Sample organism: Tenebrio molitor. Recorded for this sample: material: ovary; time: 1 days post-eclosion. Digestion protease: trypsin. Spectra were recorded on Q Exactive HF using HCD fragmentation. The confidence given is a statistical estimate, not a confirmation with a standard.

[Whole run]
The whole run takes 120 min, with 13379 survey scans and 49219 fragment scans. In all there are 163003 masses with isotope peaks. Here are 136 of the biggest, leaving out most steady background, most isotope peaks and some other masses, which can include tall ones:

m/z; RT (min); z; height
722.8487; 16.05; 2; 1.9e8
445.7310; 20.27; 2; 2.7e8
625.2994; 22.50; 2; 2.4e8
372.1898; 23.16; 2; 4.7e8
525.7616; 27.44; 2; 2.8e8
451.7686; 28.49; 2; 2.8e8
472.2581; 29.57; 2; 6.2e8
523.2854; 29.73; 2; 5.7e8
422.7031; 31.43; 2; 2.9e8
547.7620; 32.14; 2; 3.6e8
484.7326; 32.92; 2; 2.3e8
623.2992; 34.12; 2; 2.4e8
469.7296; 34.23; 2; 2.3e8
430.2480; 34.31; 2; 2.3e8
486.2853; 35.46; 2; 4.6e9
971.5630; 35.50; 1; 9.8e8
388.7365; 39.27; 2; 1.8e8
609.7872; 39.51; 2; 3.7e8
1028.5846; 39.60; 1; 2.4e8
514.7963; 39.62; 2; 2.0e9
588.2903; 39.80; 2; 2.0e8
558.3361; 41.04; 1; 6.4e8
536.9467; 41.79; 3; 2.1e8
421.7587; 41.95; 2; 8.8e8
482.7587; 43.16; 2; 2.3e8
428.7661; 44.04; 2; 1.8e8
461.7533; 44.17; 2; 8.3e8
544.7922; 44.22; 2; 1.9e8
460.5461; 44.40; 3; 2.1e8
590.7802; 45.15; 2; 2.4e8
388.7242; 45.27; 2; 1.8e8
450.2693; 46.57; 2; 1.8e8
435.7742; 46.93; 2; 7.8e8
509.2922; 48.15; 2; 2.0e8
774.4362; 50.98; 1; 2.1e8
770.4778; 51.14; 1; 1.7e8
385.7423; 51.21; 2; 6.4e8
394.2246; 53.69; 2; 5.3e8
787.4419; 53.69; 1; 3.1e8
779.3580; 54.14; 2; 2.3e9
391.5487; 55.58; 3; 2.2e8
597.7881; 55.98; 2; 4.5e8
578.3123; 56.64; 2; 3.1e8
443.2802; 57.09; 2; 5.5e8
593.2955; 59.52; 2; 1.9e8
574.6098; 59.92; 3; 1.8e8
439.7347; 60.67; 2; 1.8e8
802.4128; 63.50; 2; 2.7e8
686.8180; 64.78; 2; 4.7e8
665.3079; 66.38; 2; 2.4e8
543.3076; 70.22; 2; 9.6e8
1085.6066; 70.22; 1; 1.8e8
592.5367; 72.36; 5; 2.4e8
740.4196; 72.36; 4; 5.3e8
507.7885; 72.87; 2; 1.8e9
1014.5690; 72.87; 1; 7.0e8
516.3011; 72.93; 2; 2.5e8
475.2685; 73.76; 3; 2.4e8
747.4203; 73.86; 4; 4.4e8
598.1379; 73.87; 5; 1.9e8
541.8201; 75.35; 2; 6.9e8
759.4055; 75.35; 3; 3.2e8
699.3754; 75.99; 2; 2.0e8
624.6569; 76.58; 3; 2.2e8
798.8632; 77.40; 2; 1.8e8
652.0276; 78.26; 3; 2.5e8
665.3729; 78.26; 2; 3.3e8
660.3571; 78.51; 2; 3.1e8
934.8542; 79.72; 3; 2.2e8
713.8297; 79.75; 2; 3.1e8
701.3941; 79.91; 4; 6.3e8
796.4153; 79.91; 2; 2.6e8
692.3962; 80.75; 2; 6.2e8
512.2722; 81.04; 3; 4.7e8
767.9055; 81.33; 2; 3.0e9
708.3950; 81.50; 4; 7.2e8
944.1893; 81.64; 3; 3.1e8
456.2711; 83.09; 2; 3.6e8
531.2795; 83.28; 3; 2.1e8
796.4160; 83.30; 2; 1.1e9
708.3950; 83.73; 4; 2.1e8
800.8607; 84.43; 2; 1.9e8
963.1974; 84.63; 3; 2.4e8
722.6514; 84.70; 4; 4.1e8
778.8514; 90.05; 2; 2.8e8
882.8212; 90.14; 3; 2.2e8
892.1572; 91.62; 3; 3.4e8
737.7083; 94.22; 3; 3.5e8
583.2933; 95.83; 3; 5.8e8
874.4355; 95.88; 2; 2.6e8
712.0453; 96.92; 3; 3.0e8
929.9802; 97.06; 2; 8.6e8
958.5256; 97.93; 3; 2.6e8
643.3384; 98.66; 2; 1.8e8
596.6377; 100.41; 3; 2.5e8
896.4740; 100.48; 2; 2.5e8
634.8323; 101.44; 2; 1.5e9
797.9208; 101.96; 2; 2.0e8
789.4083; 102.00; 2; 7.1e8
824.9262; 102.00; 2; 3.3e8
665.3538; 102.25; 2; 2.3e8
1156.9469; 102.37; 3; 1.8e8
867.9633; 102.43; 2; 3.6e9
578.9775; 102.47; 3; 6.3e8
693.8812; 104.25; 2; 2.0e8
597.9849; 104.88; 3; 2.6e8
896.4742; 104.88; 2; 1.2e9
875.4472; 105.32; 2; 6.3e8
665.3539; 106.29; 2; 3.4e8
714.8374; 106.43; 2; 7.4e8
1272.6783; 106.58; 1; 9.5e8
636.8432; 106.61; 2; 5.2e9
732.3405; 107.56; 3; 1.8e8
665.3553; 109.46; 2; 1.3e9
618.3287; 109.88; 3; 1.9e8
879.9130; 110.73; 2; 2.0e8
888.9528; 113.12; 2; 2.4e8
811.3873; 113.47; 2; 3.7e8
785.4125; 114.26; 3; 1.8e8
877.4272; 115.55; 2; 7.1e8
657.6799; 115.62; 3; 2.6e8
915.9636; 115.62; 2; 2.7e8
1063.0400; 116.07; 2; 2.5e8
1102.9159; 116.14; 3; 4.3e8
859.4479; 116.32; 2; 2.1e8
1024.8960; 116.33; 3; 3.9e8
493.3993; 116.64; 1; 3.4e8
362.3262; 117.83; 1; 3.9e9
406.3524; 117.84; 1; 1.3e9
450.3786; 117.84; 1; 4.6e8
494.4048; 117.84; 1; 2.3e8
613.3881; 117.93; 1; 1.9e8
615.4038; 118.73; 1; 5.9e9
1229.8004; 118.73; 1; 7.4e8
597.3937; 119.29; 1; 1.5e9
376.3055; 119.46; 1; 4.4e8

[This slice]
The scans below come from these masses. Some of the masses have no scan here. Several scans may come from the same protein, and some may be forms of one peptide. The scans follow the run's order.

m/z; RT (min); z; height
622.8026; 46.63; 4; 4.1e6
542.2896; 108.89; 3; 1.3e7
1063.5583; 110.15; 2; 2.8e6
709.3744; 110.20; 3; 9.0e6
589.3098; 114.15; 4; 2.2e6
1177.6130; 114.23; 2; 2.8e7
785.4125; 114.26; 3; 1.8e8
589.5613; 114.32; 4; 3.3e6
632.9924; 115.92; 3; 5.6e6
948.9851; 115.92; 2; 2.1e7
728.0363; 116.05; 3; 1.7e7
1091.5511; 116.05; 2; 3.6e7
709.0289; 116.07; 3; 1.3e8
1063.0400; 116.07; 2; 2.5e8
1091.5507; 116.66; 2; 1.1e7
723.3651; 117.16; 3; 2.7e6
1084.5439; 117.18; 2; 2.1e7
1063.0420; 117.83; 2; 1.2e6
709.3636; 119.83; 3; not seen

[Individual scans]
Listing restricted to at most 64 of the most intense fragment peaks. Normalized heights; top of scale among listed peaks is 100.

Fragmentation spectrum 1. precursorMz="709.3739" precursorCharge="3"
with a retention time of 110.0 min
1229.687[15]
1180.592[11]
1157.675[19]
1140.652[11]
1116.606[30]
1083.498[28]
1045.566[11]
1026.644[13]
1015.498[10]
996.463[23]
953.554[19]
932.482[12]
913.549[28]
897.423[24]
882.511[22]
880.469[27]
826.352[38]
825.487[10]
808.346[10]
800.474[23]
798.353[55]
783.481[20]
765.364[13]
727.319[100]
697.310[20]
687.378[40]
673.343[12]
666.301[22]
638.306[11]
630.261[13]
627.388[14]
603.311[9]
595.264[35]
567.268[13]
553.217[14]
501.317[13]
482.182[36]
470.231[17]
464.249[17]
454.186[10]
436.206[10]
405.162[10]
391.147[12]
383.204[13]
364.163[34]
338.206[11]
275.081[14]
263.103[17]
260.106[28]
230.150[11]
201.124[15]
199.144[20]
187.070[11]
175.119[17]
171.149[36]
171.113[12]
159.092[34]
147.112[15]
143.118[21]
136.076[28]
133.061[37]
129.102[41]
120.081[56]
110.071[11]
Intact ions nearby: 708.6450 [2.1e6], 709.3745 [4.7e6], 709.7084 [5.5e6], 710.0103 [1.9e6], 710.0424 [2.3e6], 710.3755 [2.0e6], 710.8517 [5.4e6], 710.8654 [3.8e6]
Peptide candidates:
1. TKNVALGVFDALVAPC[Carbamidomethyl]SHIN (prob. 99%)
From: 28 kDa desiccation stress protein (Q27013)
Identified fragments: 727.319 y6 | 120.081 imm F | 798.353 y7 | 133.061 y1 | 482.182 int. PC[Carbamidomethyl]SH | 595.264 int. PC[Carbamidomethyl]SHI | 364.163 y6^2+ | 1116.606 b11 | 897.423 y8 | 470.231 y4 | 1229.687 b12 | 627.388 b6 | 630.261 y5 | 383.204 y3 | 932.482 b18-NH3^2+ | 110.071 imm H | 230.150 b2 | 1045.566 b10

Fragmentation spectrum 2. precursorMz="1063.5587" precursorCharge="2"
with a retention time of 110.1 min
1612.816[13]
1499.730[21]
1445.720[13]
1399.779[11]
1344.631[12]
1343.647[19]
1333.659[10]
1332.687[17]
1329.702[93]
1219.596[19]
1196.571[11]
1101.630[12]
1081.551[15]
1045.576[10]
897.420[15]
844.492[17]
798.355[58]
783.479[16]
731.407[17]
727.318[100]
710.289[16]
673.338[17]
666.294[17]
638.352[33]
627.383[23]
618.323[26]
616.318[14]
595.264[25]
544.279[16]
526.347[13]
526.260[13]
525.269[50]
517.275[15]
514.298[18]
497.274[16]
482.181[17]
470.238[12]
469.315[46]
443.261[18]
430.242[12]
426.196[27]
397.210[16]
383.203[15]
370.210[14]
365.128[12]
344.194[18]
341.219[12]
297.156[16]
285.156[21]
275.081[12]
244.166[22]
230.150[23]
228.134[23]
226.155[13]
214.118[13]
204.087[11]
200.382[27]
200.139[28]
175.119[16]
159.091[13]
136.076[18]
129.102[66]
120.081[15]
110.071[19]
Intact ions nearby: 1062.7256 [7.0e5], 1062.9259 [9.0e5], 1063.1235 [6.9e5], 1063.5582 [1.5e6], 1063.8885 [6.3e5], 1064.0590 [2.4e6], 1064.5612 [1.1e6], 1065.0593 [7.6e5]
Same neutral mass as scan 1, at another charge and at about the same time. Recurring here: that scan's b2, b6, b10, y3, y4, y6, y7 and y8.
Peptide candidates:
1. TKNVALGVFDALVAPC[Carbamidomethyl]SHIN (prob. 99%)
From: 28 kDa desiccation stress protein (Q27013)
Identified fragments: 727.318 y6 | 798.355 y7 | 595.264 int. PC[Carbamidomethyl]SHI | 627.383 b6 | 230.150 b2 | 228.134 y2-H2O | 1499.730 y14 | 285.156 int. NVA | 110.071 imm H | 1343.647 y12 | 443.261 b4 | 514.298 b5 | 344.194 b3 | 482.181 int. PC[Carbamidomethyl]SH | 783.479 b8 | 497.274 b5-NH3 | 710.289 y6-NH3 | 120.081 imm F | 383.203 y3 | 1081.551 y10 | 897.420 y8 | 1612.816 y15 | 470.238 y4 | 341.219 int. VALG | 1196.571 y11 | 1045.576 b10

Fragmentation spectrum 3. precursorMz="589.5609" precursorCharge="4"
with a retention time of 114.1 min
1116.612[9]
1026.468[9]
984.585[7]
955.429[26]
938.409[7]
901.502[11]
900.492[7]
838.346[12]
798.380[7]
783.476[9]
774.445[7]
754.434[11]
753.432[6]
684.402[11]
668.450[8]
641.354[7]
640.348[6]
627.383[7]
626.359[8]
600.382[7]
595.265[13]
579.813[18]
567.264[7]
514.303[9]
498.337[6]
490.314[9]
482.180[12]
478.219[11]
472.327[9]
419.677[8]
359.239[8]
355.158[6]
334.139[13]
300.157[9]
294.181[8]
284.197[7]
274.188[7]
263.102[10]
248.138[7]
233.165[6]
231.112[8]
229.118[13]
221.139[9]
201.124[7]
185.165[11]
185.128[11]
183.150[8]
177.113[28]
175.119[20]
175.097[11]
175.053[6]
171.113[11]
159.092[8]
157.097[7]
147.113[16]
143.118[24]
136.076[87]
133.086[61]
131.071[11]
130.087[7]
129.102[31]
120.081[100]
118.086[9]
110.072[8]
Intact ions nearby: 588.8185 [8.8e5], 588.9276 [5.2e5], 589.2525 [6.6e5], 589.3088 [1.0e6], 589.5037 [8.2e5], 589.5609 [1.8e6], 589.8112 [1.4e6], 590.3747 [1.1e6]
Peptide candidates:
1. TKNVALGVFDALVAPC[Carbamidomethyl]SHINEV as its M+1 isotope (prob. 90%)
From: 28 kDa desiccation stress protein (Q27013)
Identified fragments: 120.081 imm F | 955.429 y8 | 334.139 int. FDA | 229.118 y2-H2O | 595.265 int. PC[Carbamidomethyl]SHI | 482.180 int. PC[Carbamidomethyl]SH | 684.402 b7 | 478.219 y8^2+ | 514.303 b5 | 1026.468 y9 | 783.476 b8 | 1116.612 b11 | 118.086 y1 | 300.157 int. DAL | 110.072 imm H | 627.383 b6 | 284.197 int. VAL | 938.409 y8-NH3

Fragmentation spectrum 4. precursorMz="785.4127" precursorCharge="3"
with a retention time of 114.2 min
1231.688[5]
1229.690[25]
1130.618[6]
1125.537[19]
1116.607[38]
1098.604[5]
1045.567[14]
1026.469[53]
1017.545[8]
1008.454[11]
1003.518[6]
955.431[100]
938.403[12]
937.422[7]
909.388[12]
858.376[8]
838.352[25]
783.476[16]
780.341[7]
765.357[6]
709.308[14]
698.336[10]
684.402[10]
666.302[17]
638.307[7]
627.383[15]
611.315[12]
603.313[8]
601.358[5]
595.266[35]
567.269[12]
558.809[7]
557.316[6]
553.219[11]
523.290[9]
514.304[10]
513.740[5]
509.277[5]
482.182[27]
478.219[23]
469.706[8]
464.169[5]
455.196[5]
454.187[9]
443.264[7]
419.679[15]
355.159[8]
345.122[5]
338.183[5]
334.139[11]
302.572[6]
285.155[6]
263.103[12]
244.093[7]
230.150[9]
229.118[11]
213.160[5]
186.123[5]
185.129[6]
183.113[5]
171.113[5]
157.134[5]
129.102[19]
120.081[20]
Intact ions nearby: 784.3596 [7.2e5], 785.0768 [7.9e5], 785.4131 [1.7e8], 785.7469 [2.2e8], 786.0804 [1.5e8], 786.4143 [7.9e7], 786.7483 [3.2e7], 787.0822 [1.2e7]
Relative to scan 2, the neutral mass is about 228.11 Da heavier. Recurring here: scan 2's b2, b4, b5, b6, b8 and b10. Shifted by that mass: scan 2's y3 to 611.315 (y5 here), y6 to 955.431 (y8 here), y7 to 1026.469 (y9 here), y8 to 1125.537 (y10 here).
Peptide candidates:
1. TKNVALGVFDALVAPC[Carbamidomethyl]SHINEV (prob. 99%)
From: 28 kDa desiccation stress protein (Q27013)
Identified fragments: 955.431 y8 | 1026.469 y9 | 1116.607 b11 | 595.266 int. PC[Carbamidomethyl]SHI | 482.182 int. PC[Carbamidomethyl]SH | 1229.690 b12 | 478.219 y8^2+ | 120.081 imm F | 1125.537 y10 | 783.476 b8 | 627.383 b6 | 709.308 int. PC[Carbamidomethyl]SHIN | 1045.567 b10 | 938.403 y8-NH3 | 263.103 int. FD | 611.315 y5 | 229.118 y2-H2O | 334.139 int. FDA | 1008.454 y9-H2O | 514.304 b5 | 684.402 b7 | 523.290 b10^2+ | 230.150 b2 | 858.376 y7 | 469.706 y8-NH3^2+ | 244.093 int. NE | 443.264 b4 | 937.422 y8-H2O | 558.809 b11^2+ | 285.155 int. NVA | 185.129 int. AL | 1098.604 b11-H2O | 513.740 y9^2+ | 213.160 int. LV | 345.122 int. PC[Carbamidomethyl]S | 157.134 int. AL-CO | 171.113 int. VA | 338.183 int. SHI

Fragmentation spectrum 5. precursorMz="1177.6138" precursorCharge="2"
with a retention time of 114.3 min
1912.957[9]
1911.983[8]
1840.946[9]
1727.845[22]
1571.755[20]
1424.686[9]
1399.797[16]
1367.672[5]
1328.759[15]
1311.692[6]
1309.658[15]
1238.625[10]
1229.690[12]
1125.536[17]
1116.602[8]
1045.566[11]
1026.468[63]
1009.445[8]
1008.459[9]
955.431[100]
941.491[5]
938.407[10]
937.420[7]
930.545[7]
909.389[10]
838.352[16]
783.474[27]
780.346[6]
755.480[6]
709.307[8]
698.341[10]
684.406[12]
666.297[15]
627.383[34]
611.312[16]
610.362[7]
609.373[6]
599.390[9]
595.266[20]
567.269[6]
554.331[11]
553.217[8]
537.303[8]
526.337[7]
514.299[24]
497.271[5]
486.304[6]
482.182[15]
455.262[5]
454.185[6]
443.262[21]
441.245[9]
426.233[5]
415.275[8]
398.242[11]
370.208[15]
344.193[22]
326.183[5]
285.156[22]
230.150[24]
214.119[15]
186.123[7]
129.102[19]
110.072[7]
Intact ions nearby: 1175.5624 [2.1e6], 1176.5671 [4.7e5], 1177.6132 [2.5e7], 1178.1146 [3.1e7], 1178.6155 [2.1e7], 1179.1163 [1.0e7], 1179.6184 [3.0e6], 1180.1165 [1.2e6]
The same neutral mass as scan 4, at another charge and at about the same time. The peaks in common include that scan's b8, b10, b11, b12, y5, y8, y9 and y10.
Peptide candidates:
1. TKNVALGVFDALVAPC[Carbamidomethyl]SHINEV (prob. 99%)
From: 28 kDa desiccation stress protein (Q27013)
Identified fragments: 955.431 y8 | 1026.468 y9 | 627.383 b6 | 783.474 b8 | 230.150 b2 | 514.299 b5 | 285.156 int. NVA | 1727.845 y16 | 344.193 b3 | 443.262 b4 | 595.266 int. PC[Carbamidomethyl]SHI | 1571.755 y14 | 1125.536 y10 | 1399.797 b14 | 611.312 y5 | 1328.759 b13 | 214.119 int. NV | 482.182 int. PC[Carbamidomethyl]SH | 1309.658 y12 | 684.406 b7 | 1229.690 b12 | 398.242 int. NVAL | 1045.566 b10 | 698.341 y6 | 938.407 y8-NH3 | 1238.625 y11 | 1424.686 y13 | 599.390 a6 | 1008.459 y9-H2O | 1009.445 y9-NH3 | 709.307 int. PC[Carbamidomethyl]SHIN | 1116.602 b11 | 610.362 b6-NH3 | 110.072 imm H | 930.545 b9 | 186.123 int. NV-CO | 937.420 y8-H2O | 609.373 b6-H2O | 486.304 a5 | 755.480 a8 | 326.183 b3-H2O | 497.271 b5-NH3 | 426.233 b4-NH3

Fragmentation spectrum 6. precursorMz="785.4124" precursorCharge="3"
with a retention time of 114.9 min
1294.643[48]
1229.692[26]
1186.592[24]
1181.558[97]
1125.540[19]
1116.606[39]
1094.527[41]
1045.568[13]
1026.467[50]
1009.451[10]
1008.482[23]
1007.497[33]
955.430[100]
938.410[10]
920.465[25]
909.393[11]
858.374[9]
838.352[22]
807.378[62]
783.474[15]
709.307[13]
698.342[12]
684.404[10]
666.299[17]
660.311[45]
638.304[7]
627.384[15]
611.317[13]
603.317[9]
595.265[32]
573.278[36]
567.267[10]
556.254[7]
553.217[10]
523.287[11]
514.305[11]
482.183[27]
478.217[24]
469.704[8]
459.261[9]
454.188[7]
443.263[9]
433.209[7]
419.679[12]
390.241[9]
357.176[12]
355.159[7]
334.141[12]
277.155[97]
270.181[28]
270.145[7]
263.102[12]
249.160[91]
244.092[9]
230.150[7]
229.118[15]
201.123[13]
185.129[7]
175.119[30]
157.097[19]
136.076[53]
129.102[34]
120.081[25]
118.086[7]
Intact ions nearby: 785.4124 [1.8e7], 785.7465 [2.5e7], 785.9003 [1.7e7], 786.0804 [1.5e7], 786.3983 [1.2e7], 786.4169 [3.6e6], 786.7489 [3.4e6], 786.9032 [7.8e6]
The same precursor as scan 4. Recurring here: scan 4's b11, b12, y5, y7, y8, y8^2+, y9 and y10.
Peptide candidates:
1. TKNVALGVFDALVAPC[Carbamidomethyl]SHINEV (prob. 99%)
From: 28 kDa desiccation stress protein (Q27013)
Identified fragments: 955.430 y8 | 1026.467 y9 | 1116.606 b11 | 595.265 int. PC[Carbamidomethyl]SHI | 270.181 int. LGV | 482.183 int. PC[Carbamidomethyl]SH | 1229.692 b12 | 120.081 imm F | 478.217 y8^2+ | 1125.540 y10 | 229.118 y2-H2O | 627.384 b6 | 783.474 b8 | 709.307 int. PC[Carbamidomethyl]SHIN | 611.317 y5 | 1045.568 b10 | 334.141 int. FDA | 357.176 int. INE | 698.342 y6 | 523.287 b10^2+ | 514.305 b5 | 938.410 y8-NH3 | 1009.451 y9-NH3 | 684.404 b7 | 858.374 y7 | 443.263 b4 | 469.704 y8-NH3^2+ | 433.209 int. VFDA | 230.150 b2 | 118.086 y1

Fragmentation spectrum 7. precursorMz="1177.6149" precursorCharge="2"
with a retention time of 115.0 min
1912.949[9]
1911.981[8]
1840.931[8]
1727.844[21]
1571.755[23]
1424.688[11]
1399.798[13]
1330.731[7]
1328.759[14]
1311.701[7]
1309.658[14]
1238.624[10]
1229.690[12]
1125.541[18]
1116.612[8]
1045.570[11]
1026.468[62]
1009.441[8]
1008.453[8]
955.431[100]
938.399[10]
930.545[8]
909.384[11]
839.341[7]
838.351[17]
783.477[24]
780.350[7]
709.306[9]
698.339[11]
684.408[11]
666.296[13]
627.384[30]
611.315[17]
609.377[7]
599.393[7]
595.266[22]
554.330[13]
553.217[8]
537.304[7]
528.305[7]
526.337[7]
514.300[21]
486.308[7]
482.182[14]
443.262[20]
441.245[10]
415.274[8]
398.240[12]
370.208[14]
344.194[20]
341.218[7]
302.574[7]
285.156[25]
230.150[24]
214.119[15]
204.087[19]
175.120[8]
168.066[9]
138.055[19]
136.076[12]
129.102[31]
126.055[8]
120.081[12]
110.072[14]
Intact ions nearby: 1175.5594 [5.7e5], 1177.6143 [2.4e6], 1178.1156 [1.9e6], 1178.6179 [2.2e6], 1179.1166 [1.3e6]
Same neutral mass as scan 6, in a different charge state and at about the same time. Recurring here: scan 6's b8, b10, b11, b12, y5, y8, y9 and y10.
Peptide candidates:
1. TKNVALGVFDALVAPC[Carbamidomethyl]SHINEV (prob. 99%)
From: 28 kDa desiccation stress protein (Q27013)
Identified fragments: 955.431 y8 | 1026.468 y9 | 627.384 b6 | 285.156 int. NVA | 783.477 b8 | 230.150 b2 | 1571.755 y14 | 595.266 int. PC[Carbamidomethyl]SHI | 514.300 b5 | 1727.844 y16 | 443.262 b4 | 344.194 b3 | 1125.541 y10 | 611.315 y5 | 214.119 int. NV | 1309.658 y12 | 482.182 int. PC[Carbamidomethyl]SH | 1328.759 b13 | 110.072 imm H | 1399.798 b14 | 398.240 int. NVAL | 120.081 imm F | 1229.690 b12 | 684.408 b7 | 1424.688 y13 | 1045.570 b10 | 938.399 y8-NH3 | 1238.624 y11 | 709.306 int. PC[Carbamidomethyl]SHIN | 1911.981 y18 | 1840.931 y17 | 1009.441 y9-NH3 | 1116.612 b11 | 930.545 b9 | 1008.453 y9-H2O | 599.393 a6 | 341.218 int. VALG | 486.308 a5 | 609.377 b6-H2O

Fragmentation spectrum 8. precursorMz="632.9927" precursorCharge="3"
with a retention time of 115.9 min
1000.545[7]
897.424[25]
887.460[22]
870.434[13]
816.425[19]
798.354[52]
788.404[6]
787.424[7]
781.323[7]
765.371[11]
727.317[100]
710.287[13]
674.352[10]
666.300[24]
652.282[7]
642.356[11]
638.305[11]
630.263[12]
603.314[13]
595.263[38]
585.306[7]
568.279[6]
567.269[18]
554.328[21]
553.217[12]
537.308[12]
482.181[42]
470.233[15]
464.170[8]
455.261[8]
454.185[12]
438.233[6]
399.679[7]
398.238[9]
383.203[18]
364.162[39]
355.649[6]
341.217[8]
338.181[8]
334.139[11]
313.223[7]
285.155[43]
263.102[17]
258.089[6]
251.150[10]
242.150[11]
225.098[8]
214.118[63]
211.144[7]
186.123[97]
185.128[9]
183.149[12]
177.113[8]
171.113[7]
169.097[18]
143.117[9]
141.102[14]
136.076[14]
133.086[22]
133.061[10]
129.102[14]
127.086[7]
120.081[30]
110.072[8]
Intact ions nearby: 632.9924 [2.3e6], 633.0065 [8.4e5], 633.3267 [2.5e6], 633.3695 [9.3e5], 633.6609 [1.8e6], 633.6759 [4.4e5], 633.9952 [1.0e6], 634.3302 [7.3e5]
Relative to scan 1, the neutral mass is about 229.14 Da lighter. Shared peaks include that scan's y1, y3, y4, y5, y6, y6^2+, y7 and y8. Moved by the same mass: that scan's b6 to 398.238 (b4 here), b10 to 816.425 (b8 here), b11 to 887.460 (b9 here), b12 to 1000.545 (b10 here).
Peptide candidates:
1. NVALGVFDALVAPC[Carbamidomethyl]SHIN (prob. 99%)
From: 28 kDa desiccation stress protein (Q27013)
Identified fragments: 727.317 y6 | 186.123 a2 | 214.118 b2 | 798.354 y7 | 285.155 b3 | 482.181 int. PC[Carbamidomethyl]SH | 364.162 y6^2+ | 595.263 int. PC[Carbamidomethyl]SHI | 120.081 imm F | 897.424 y8 | 887.460 b9 | 554.328 b6 | 816.425 b8 | 383.203 y3 | 169.097 int. AP | 263.102 int. FD | 470.233 y4 | 141.102 int. AP-CO | 870.434 b9-NH3 | 710.287 y6-NH3 | 630.263 y5 | 334.139 int. FDA | 242.150 int. ALG | 251.150 int. HI | 133.061 y1 | 143.117 int. VA-CO | 398.238 b4 | 185.128 int. AL | 455.261 b5 | 110.072 imm H | 225.098 int. SH | 338.181 int. SHI | 341.217 int. VALG | 781.323 y7-NH3 | 399.679 y7^2+ | 1000.545 b10 | 171.113 int. VA | 438.233 b5-NH3 | 355.649 y6-NH3^2+ | 258.089 int. PC[Carbamidomethyl]

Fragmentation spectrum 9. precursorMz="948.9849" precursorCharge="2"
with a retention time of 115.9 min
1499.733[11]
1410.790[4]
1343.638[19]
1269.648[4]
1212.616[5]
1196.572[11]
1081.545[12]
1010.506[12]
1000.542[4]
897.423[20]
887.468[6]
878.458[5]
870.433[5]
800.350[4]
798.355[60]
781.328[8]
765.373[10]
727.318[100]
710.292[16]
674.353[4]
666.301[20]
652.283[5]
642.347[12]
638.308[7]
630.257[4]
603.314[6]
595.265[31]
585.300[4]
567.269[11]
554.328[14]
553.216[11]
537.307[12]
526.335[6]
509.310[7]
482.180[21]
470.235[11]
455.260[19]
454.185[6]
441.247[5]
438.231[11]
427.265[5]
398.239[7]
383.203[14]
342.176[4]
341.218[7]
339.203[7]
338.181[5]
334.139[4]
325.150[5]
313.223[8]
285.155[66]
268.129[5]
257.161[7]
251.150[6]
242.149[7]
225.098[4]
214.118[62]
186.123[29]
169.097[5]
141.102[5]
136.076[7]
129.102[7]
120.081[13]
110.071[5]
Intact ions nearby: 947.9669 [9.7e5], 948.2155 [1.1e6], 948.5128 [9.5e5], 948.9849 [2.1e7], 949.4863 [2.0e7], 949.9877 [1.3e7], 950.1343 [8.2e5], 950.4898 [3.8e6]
The same neutral mass as scan 8, in a different charge state and at about the same time. The peaks in common include scan 8's b6, b9, b10, y3, y4, y6, y7 and y8.
Peptide candidates:
1. NVALGVFDALVAPC[Carbamidomethyl]SHIN (prob. 99%)
From: 28 kDa desiccation stress protein (Q27013)
Identified fragments: 727.318 y6 | 285.155 b3 | 214.118 b2 | 798.355 y7 | 595.265 int. PC[Carbamidomethyl]SHI | 186.123 a2 | 482.180 int. PC[Carbamidomethyl]SH | 897.423 y8 | 455.260 b5 | 1343.638 y12 | 710.292 y6-NH3 | 383.203 y3 | 554.328 b6 | 120.081 imm F | 1010.506 y9 | 537.307 b6-NH3 | 1081.545 y10 | 1499.733 y14 | 438.231 b5-NH3 | 1196.572 y11 | 470.235 y4 | 781.328 y7-NH3 | 242.149 int. ALG | 341.218 int. VALG | 398.239 b4 | 257.161 a3 | 887.468 b9 | 251.150 int. HI | 526.335 a6 | 110.071 imm H | 338.181 int. SHI | 870.433 b9-NH3 | 427.265 a5 | 268.129 b3-NH3 | 141.102 int. AP-CO | 169.097 int. AP | 1000.542 b10 | 225.098 int. SH | 334.139 int. FDA

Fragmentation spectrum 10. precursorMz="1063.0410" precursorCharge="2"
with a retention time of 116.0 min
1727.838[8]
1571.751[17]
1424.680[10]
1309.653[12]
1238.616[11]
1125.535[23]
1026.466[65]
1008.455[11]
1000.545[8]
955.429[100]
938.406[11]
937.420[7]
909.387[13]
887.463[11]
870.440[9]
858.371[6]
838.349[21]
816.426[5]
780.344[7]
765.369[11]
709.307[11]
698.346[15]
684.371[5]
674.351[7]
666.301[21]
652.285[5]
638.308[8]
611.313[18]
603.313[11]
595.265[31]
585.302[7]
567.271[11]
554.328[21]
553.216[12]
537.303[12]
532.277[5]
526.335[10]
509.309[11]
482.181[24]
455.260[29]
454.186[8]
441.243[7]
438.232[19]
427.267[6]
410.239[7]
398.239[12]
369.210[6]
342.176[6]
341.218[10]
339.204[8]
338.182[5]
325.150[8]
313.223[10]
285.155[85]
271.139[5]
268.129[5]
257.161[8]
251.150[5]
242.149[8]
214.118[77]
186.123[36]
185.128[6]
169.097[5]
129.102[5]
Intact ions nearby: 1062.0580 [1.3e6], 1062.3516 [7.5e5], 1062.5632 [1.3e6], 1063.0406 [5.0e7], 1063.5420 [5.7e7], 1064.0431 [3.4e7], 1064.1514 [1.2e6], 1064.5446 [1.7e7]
Relative to scan 8, the neutral mass is about 228.11 Da heavier. Shared peaks include scan 8's b2, b3, b4, b5, b6, b8, b9 and b10. Moved by the same mass: that scan's y3 to 611.313 (y5 here), y4 to 698.346 (y6 here), y5 to 858.371 (y7 here), y6 to 955.429 (y8 here), y7 to 1026.466 (y9 here).
Peptide candidates:
1. NVALGVFDALVAPC[Carbamidomethyl]SHINEV (prob. 99%)
From: 28 kDa desiccation stress protein (Q27013)
Identified fragments: 955.429 y8 | 285.155 b3 | 214.118 b2 | 1026.466 y9 | 186.123 a2 | 595.265 int. PC[Carbamidomethyl]SHI | 455.260 b5 | 482.181 int. PC[Carbamidomethyl]SH | 1125.535 y10 | 554.328 b6 | 438.232 b5-NH3 | 611.313 y5 | 1571.751 y14 | 698.346 y6 | 537.303 b6-NH3 | 1309.653 y12 | 398.239 b4 | 887.463 b9 | 709.307 int. PC[Carbamidomethyl]SHIN | 1238.616 y11 | 938.406 y8-NH3 | 1008.455 y9-H2O | 526.335 a6 | 1424.680 y13 | 341.218 int. VALG | 870.440 b9-NH3 | 242.149 int. ALG | 1727.838 y16 | 257.161 a3 | 1000.545 b10 | 937.420 y8-H2O | 427.267 a5 | 858.371 y7 | 185.128 int. AL | 251.150 int. HI | 268.129 b3-NH3 | 816.426 b8 | 338.182 int. SHI | 169.097 int. AP | 684.371 b7-NH3

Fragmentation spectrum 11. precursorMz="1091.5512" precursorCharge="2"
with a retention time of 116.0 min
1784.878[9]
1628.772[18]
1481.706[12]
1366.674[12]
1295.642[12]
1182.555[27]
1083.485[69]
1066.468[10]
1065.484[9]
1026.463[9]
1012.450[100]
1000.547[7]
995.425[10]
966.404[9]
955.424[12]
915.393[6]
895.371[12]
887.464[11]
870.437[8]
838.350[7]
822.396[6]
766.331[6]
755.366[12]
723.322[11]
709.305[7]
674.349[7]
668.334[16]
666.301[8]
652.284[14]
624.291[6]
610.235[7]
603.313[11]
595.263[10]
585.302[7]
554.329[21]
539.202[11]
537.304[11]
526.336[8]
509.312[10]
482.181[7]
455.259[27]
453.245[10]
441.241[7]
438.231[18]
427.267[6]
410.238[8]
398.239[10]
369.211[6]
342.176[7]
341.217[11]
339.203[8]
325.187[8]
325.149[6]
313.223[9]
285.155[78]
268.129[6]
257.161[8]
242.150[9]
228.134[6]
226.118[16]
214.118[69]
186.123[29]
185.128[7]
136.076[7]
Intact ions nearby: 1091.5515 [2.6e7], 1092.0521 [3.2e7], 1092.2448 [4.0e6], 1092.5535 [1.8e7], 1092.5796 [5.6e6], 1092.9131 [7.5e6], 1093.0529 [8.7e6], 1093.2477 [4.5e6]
Against scan 10, this peptide measures about 57.02 Da heavier. Recurring here: that scan's b2, b3, b4, b5, b6, b9 and b10. Moved by the same mass: scan 10's y5 to 668.334, y6 to 755.366, y7 to 915.393, y8 to 1012.450, y9 to 1083.485.
Peptide candidates:
1. NVALGVFDALVAPC[Carbamidomethyl]SH[Carbamidomethyl]INEV (prob. 50%)
2. NVALGVFDALVAPC[Carbamidomethyl]SHINE[Carbamidomethyl]V (prob. 20%)
3. other (prob. 30%)
The doubt is over which residue is modified.
From: 28 kDa desiccation stress protein (Q27013), if the peptide is right
Identified fragments under the best match: 1012.450 y8 | 285.155 b3 | 214.118 b2 | 1083.485 y9 | 186.123 a2 | 455.259 b5 | 1182.555 y10 | 554.329 b6 | 438.231 b5-NH3 | 1628.772 y14 | 668.334 y5 | 652.284 int. PC[Carbamidomethyl]SH[Carbamidomethyl]I | 1295.642 y11 | 755.366 y6 | 1366.674 y12 | 1481.706 y13 | 537.304 b6-NH3 | 887.464 b9 | 539.202 int. PC[Carbamidomethyl]SH[Carbamidomethyl] | 341.217 int. VALG | 398.239 b4 | 995.425 y8-NH3 | 1066.468 y9-NH3 | 1065.484 y9-H2O | 242.150 int. ALG | 526.336 a6 | 870.437 b9-NH3 | 257.161 a3 | 185.128 int. AL | 1000.547 b10 | 427.267 a5 | 766.331 int. PC[Carbamidomethyl]SH[Carbamidomethyl]IN | 915.393 y7 | 228.134 int. IN | 268.129 b3-NH3

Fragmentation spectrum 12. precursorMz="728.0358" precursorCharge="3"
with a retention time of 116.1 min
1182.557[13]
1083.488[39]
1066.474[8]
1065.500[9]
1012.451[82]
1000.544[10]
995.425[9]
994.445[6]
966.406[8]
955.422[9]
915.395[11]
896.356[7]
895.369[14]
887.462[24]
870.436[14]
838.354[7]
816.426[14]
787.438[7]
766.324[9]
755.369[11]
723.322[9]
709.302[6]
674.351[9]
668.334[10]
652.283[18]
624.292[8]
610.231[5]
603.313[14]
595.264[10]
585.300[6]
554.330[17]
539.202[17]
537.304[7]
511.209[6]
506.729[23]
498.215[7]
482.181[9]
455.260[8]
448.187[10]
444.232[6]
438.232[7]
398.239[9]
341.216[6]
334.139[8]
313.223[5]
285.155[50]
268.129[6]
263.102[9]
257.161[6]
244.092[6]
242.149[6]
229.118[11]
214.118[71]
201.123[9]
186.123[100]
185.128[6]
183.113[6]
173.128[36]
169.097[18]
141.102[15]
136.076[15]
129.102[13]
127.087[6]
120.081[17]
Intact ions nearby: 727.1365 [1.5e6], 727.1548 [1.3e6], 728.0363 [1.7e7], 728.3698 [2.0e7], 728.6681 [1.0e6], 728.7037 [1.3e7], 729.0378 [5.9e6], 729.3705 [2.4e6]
Against scan 10, the neutral mass is about 57.02 Da heavier. Recurring here: scan 10's b2, b3, b4, b5, b6, b8, b9 and b10. Moved by the same mass: scan 10's y5 to 668.334, y6 to 755.369, y7 to 915.395, y8 to 1012.451, y9 to 1083.488.
Peptide candidates:
1. NVALGVFDALVAPC[Carbamidomethyl]SH[Carbamidomethyl]INEV (prob. 70%)
2. other (prob. 30%)
From: 28 kDa desiccation stress protein (Q27013), if the peptide is right
Identified fragments: 186.123 a2 | 1012.451 y8 | 214.118 b2 | 285.155 b3 | 1083.488 y9 | 887.462 b9 | 506.729 y8^2+ | 169.097 int. AP | 652.283 int. PC[Carbamidomethyl]SH[Carbamidomethyl]I | 539.202 int. PC[Carbamidomethyl]SH[Carbamidomethyl] | 120.081 imm F | 554.330 b6 | 141.102 int. AP-CO | 870.436 b9-NH3 | 816.426 b8 | 1182.557 y10 | 755.369 y6 | 229.118 y2-H2O | 915.395 y7 | 668.334 y5 | 1000.544 b10 | 398.239 b4 | 766.324 int. PC[Carbamidomethyl]SH[Carbamidomethyl]IN | 995.425 y8-NH3 | 263.102 int. FD | 455.260 b5 | 334.139 int. FDA | 438.232 b5-NH3 | 498.215 y8-NH3^2+ | 537.304 b6-NH3 | 244.092 int. NE | 242.149 int. ALG | 341.216 int. VALG | 268.129 b3-NH3 | 185.128 int. AL | 994.445 y8-H2O | 257.161 a3

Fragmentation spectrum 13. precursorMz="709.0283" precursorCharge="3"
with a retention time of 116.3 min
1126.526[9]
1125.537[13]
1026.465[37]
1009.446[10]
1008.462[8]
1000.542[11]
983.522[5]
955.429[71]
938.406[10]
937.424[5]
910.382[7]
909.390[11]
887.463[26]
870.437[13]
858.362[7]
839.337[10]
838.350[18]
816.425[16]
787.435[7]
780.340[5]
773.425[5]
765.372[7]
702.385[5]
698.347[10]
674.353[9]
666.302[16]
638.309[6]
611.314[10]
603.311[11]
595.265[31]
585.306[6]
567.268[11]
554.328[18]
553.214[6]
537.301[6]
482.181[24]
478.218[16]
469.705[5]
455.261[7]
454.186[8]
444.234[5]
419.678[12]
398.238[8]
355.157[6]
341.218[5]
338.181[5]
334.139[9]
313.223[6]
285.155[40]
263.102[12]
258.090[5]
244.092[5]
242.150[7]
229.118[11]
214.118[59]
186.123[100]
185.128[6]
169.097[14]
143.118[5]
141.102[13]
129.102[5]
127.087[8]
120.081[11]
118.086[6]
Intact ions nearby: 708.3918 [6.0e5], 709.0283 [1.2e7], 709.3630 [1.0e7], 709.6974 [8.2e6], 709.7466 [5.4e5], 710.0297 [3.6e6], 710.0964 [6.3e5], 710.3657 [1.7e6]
The same neutral mass as scan 10, in a different charge state and at about the same time. The peaks in common include that scan's b8, b9, b10, y5, y6, y8, y9 and y10.
Peptide candidates:
1. NVALGVFDALVAPC[Carbamidomethyl]SHINEV (prob. 99%)
From: 28 kDa desiccation stress protein (Q27013)
Identified fragments: 186.123 a2 | 955.429 y8 | 214.118 b2 | 285.155 b3 | 1026.465 y9 | 595.265 int. PC[Carbamidomethyl]SHI | 887.463 b9 | 482.181 int. PC[Carbamidomethyl]SH | 554.328 b6 | 816.425 b8 | 478.218 y8^2+ | 169.097 int. AP | 141.102 int. AP-CO | 1125.537 y10 | 870.437 b9-NH3 | 263.102 int. FD | 229.118 y2-H2O | 1000.542 b10 | 120.081 imm F | 698.347 y6 | 1009.446 y9-NH3 | 611.314 y5 | 938.406 y8-NH3 | 334.139 int. FDA | 398.238 b4 | 1008.462 y9-H2O | 242.150 int. ALG | 455.261 b5 | 118.086 y1 | 537.301 b6-NH3 | 185.128 int. AL | 469.705 y8-NH3^2+ | 341.218 int. VALG | 338.181 int. SHI | 244.092 int. NE | 258.090 int. PC[Carbamidomethyl] | 983.522 b10-NH3 | 937.424 y8-H2O

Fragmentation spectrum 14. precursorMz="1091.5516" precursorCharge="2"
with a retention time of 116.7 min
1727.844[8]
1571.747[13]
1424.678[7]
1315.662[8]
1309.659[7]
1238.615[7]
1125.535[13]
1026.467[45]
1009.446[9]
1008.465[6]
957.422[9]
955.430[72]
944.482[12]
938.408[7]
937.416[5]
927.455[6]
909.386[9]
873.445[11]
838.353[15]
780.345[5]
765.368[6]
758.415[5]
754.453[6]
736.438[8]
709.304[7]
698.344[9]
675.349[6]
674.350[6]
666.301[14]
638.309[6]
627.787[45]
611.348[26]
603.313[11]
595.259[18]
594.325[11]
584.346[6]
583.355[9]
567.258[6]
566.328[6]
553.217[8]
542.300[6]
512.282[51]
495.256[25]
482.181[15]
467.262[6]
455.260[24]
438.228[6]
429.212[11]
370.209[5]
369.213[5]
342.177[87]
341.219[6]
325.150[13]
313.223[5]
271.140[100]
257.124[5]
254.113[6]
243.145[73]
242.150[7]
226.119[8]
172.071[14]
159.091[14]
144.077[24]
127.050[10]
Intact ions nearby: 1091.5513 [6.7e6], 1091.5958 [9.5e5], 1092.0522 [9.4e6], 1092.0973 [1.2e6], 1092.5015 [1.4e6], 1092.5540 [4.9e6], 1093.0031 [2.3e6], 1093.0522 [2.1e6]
Against scan 10, this peptide measures about 57.02 Da heavier. Recurring here: scan 10's y8, y9, y10, y11, y12, y13, y14 and y16. Moved by the same mass: that scan's b2 to 271.140, b3 to 342.177, b4 to 455.260, b5 to 512.282, b6 to 611.348.
Peptide candidates:
1. [Carbamidomethyl]-NVALGVFDALVAPC[Carbamidomethyl]SHINEV (prob. 80%)
2. other (prob. 20%)
From: 28 kDa desiccation stress protein (Q27013), if the peptide is right
Identified fragments: 271.140 b2 | 342.177 b3 | 243.145 a2 | 955.430 y8 | 512.282 b5 | 1026.467 y9 | 611.348 b6 | 495.256 b5-NH3 | 144.077 a1 | 455.260 b4 | 482.181 int. PC[Carbamidomethyl]SH | 172.071 b1 | 1125.535 y10 | 325.150 b3-NH3 | 1571.747 y14 | 944.482 b9 | 594.325 b6-NH3 | 873.445 b8 | 583.355 a6 | 698.344 y6 | 1009.446 y9-NH3 | 1727.844 y16 | 242.150 int. ALG | 1238.615 y11 | 1309.659 y12 | 938.408 y8-NH3 | 709.304 int. PC[Carbamidomethyl]SHIN | 1424.678 y13 | 254.113 b2-NH3 | 927.455 b9-NH3 | 341.219 int. VALG | 937.416 y8-H2O | 758.415 b7

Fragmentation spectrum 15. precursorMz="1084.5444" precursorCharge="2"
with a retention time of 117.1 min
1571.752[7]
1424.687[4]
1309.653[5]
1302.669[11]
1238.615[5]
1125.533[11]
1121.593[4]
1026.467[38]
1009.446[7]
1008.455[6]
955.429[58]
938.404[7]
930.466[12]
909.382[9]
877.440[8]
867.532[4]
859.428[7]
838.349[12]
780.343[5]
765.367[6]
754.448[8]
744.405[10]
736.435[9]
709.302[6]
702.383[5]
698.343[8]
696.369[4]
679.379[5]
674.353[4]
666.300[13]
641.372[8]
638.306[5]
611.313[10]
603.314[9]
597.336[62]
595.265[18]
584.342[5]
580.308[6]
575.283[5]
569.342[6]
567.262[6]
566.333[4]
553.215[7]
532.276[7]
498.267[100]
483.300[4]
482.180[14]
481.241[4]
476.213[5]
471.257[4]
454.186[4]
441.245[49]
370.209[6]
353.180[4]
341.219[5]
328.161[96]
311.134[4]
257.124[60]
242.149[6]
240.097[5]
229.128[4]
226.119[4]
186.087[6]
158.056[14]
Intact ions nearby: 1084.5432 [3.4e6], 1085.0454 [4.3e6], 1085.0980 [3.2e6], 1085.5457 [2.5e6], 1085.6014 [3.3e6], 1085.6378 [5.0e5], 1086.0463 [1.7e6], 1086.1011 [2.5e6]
Relative to scan 10, the neutral mass is about 43.01 Da heavier. Shared peaks include scan 10's y6, y8, y9, y10, y11, y12, y13 and y14. Moved by the same mass: scan 10's b2 to 257.124, b3 to 328.161, b4 to 441.245, b5 to 498.267, b6 to 597.336.
Peptide candidates:
1. [Carbamyl]-NVALGVFDALVAPC[Carbamidomethyl]SHINEV (prob. 90%)
From: 28 kDa desiccation stress protein (Q27013)
Identified fragments: 498.267 b5 | 328.161 b3 | 597.336 b6 | 257.124 b2 | 955.429 y8 | 441.245 b4 | 1026.467 y9 | 595.265 int. PC[Carbamidomethyl]SHI | 158.056 b1 | 482.180 int. PC[Carbamidomethyl]SH | 930.466 b9 | 1125.533 y10 | 744.405 b7 | 611.313 y5 | 698.343 y6 | 859.428 b8 | 1571.752 y14 | 1009.446 y9-NH3 | 938.404 y8-NH3 | 242.149 int. ALG | 569.342 a6 | 1008.455 y9-H2O | 580.308 b6-NH3 | 1238.615 y11 | 341.219 int. VALG | 1309.653 y12 | 240.097 b2-NH3 | 229.128 a2 | 481.241 b5-NH3 | 311.134 b3-NH3 | 1424.687 y13

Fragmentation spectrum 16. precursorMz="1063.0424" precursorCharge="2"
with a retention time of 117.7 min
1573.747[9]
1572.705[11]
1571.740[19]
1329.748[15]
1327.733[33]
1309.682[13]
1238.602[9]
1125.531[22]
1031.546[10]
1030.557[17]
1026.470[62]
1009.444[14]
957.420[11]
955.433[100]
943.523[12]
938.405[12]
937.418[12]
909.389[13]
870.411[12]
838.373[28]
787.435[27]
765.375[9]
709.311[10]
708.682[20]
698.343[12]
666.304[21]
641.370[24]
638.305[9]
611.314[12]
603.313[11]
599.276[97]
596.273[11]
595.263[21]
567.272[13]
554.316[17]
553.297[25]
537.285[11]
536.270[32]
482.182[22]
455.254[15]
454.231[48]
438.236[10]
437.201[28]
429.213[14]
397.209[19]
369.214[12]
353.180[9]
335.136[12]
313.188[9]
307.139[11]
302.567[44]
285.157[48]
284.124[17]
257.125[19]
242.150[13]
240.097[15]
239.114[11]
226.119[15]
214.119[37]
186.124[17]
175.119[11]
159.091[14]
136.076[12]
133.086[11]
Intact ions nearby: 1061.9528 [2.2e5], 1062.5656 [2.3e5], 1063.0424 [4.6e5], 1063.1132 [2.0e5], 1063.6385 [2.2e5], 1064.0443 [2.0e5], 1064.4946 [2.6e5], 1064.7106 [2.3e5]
Same precursor as scan 10, but 2 min later. Shared peaks include scan 10's y5, y6, y8, y9, y10, y11, y12 and y14.
Peptide candidates:
1. NVALGVFDALVAPC[Carbamidomethyl]SHINEV (prob. 99%)
From: 28 kDa desiccation stress protein (Q27013)
Identified fragments: 955.433 y8 | 1026.470 y9 | 285.157 b3 | 214.119 b2 | 482.182 int. PC[Carbamidomethyl]SH | 1125.531 y10 | 595.263 int. PC[Carbamidomethyl]SHI | 1571.740 y14 | 186.124 a2 | 455.254 b5 | 1009.444 y9-NH3 | 242.150 int. ALG | 1309.682 y12 | 937.418 y8-H2O | 698.343 y6 | 938.405 y8-NH3 | 611.314 y5 | 438.236 b5-NH3 | 709.311 int. PC[Carbamidomethyl]SHIN | 1238.602 y11

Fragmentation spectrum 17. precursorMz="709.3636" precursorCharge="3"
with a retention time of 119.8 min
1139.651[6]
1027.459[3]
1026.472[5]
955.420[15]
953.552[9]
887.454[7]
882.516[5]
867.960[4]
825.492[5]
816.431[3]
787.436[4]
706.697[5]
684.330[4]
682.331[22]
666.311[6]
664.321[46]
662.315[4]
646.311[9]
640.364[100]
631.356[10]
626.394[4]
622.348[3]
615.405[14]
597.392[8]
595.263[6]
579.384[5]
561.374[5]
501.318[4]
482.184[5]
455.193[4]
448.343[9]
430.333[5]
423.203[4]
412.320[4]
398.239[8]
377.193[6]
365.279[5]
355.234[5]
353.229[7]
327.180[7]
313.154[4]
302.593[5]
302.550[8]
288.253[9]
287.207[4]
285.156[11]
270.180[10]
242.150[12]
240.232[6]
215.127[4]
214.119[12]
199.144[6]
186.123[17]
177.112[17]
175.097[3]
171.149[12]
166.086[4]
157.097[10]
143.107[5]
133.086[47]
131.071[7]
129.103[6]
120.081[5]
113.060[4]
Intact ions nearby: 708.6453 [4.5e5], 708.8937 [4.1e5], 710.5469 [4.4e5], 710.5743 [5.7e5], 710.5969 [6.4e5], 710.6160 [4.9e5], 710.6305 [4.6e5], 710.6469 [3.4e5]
Peptide candidates:
1. NVALGVFDALVAPC[Carbamidomethyl]SHINEV as its M+1 isotope (prob. 85%)
2. other (prob. 15%)
From: 28 kDa desiccation stress protein (Q27013)
Identified fragments: 186.123 a2 | 955.420 y8 | 214.119 b2 | 285.156 b3 | 398.239 b4 | 887.454 b9 | 120.081 imm F | 1026.472 y9 | 816.431 b8

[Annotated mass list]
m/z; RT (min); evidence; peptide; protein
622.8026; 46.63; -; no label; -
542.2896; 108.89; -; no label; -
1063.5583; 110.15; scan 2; TKNVALGVFDALVAPC[Carbamidomethyl]SHIN; 28 kDa desiccation stress protein (Q27013)
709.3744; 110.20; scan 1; TKNVALGVFDALVAPC[Carbamidomethyl]SHIN; 28 kDa desiccation stress protein (Q27013)
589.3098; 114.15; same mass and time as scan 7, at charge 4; TKNVALGVFDALVAPC[Carbamidomethyl]SHINEV; 28 kDa desiccation stress protein (Q27013)
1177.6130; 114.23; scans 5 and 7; TKNVALGVFDALVAPC[Carbamidomethyl]SHINEV; 28 kDa desiccation stress protein (Q27013)
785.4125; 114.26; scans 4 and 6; TKNVALGVFDALVAPC[Carbamidomethyl]SHINEV; 28 kDa desiccation stress protein (Q27013)
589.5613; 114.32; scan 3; TKNVALGVFDALVAPC[Carbamidomethyl]SHINEV as its M+1 isotope; 28 kDa desiccation stress protein (Q27013)
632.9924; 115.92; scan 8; NVALGVFDALVAPC[Carbamidomethyl]SHIN; 28 kDa desiccation stress protein (Q27013)
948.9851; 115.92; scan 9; NVALGVFDALVAPC[Carbamidomethyl]SHIN; 28 kDa desiccation stress protein (Q27013)
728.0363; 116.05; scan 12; NVALGVFDALVAPC[Carbamidomethyl]SH[Carbamidomethyl]INEV (uncertain); 28 kDa desiccation stress protein (Q27013), if the peptide is right
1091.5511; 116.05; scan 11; NVALGVFDALVAPC[Carbamidomethyl]SH[Carbamidomethyl]INEV (uncertain); 28 kDa desiccation stress protein (Q27013), if the peptide is right
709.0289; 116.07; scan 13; NVALGVFDALVAPC[Carbamidomethyl]SHINEV; 28 kDa desiccation stress protein (Q27013)
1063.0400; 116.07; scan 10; NVALGVFDALVAPC[Carbamidomethyl]SHINEV; 28 kDa desiccation stress protein (Q27013)
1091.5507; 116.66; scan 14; [Carbamidomethyl]-NVALGVFDALVAPC[Carbamidomethyl]SHINEV (uncertain); 28 kDa desiccation stress protein (Q27013), if the peptide is right
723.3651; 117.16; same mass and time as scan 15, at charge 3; [Carbamyl]-NVALGVFDALVAPC[Carbamidomethyl]SHINEV; 28 kDa desiccation stress protein (Q27013)
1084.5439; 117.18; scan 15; [Carbamyl]-NVALGVFDALVAPC[Carbamidomethyl]SHINEV; 28 kDa desiccation stress protein (Q27013)
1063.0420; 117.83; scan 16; NVALGVFDALVAPC[Carbamidomethyl]SHINEV; 28 kDa desiccation stress protein (Q27013)
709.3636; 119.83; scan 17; NVALGVFDALVAPC[Carbamidomethyl]SHINEV as its M+1 isotope; 28 kDa desiccation stress protein (Q27013)

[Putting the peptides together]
- Scans 1, 2, 3, 4, 5, 6, 7, 8, 9, 10, 13, 15, 16 and 17: 4 peptides of 28 kDa desiccation stress protein (Q27013). These scans cover residues 204-225 of its 225 residues. Scans 11, 12 and 14 may belong here too.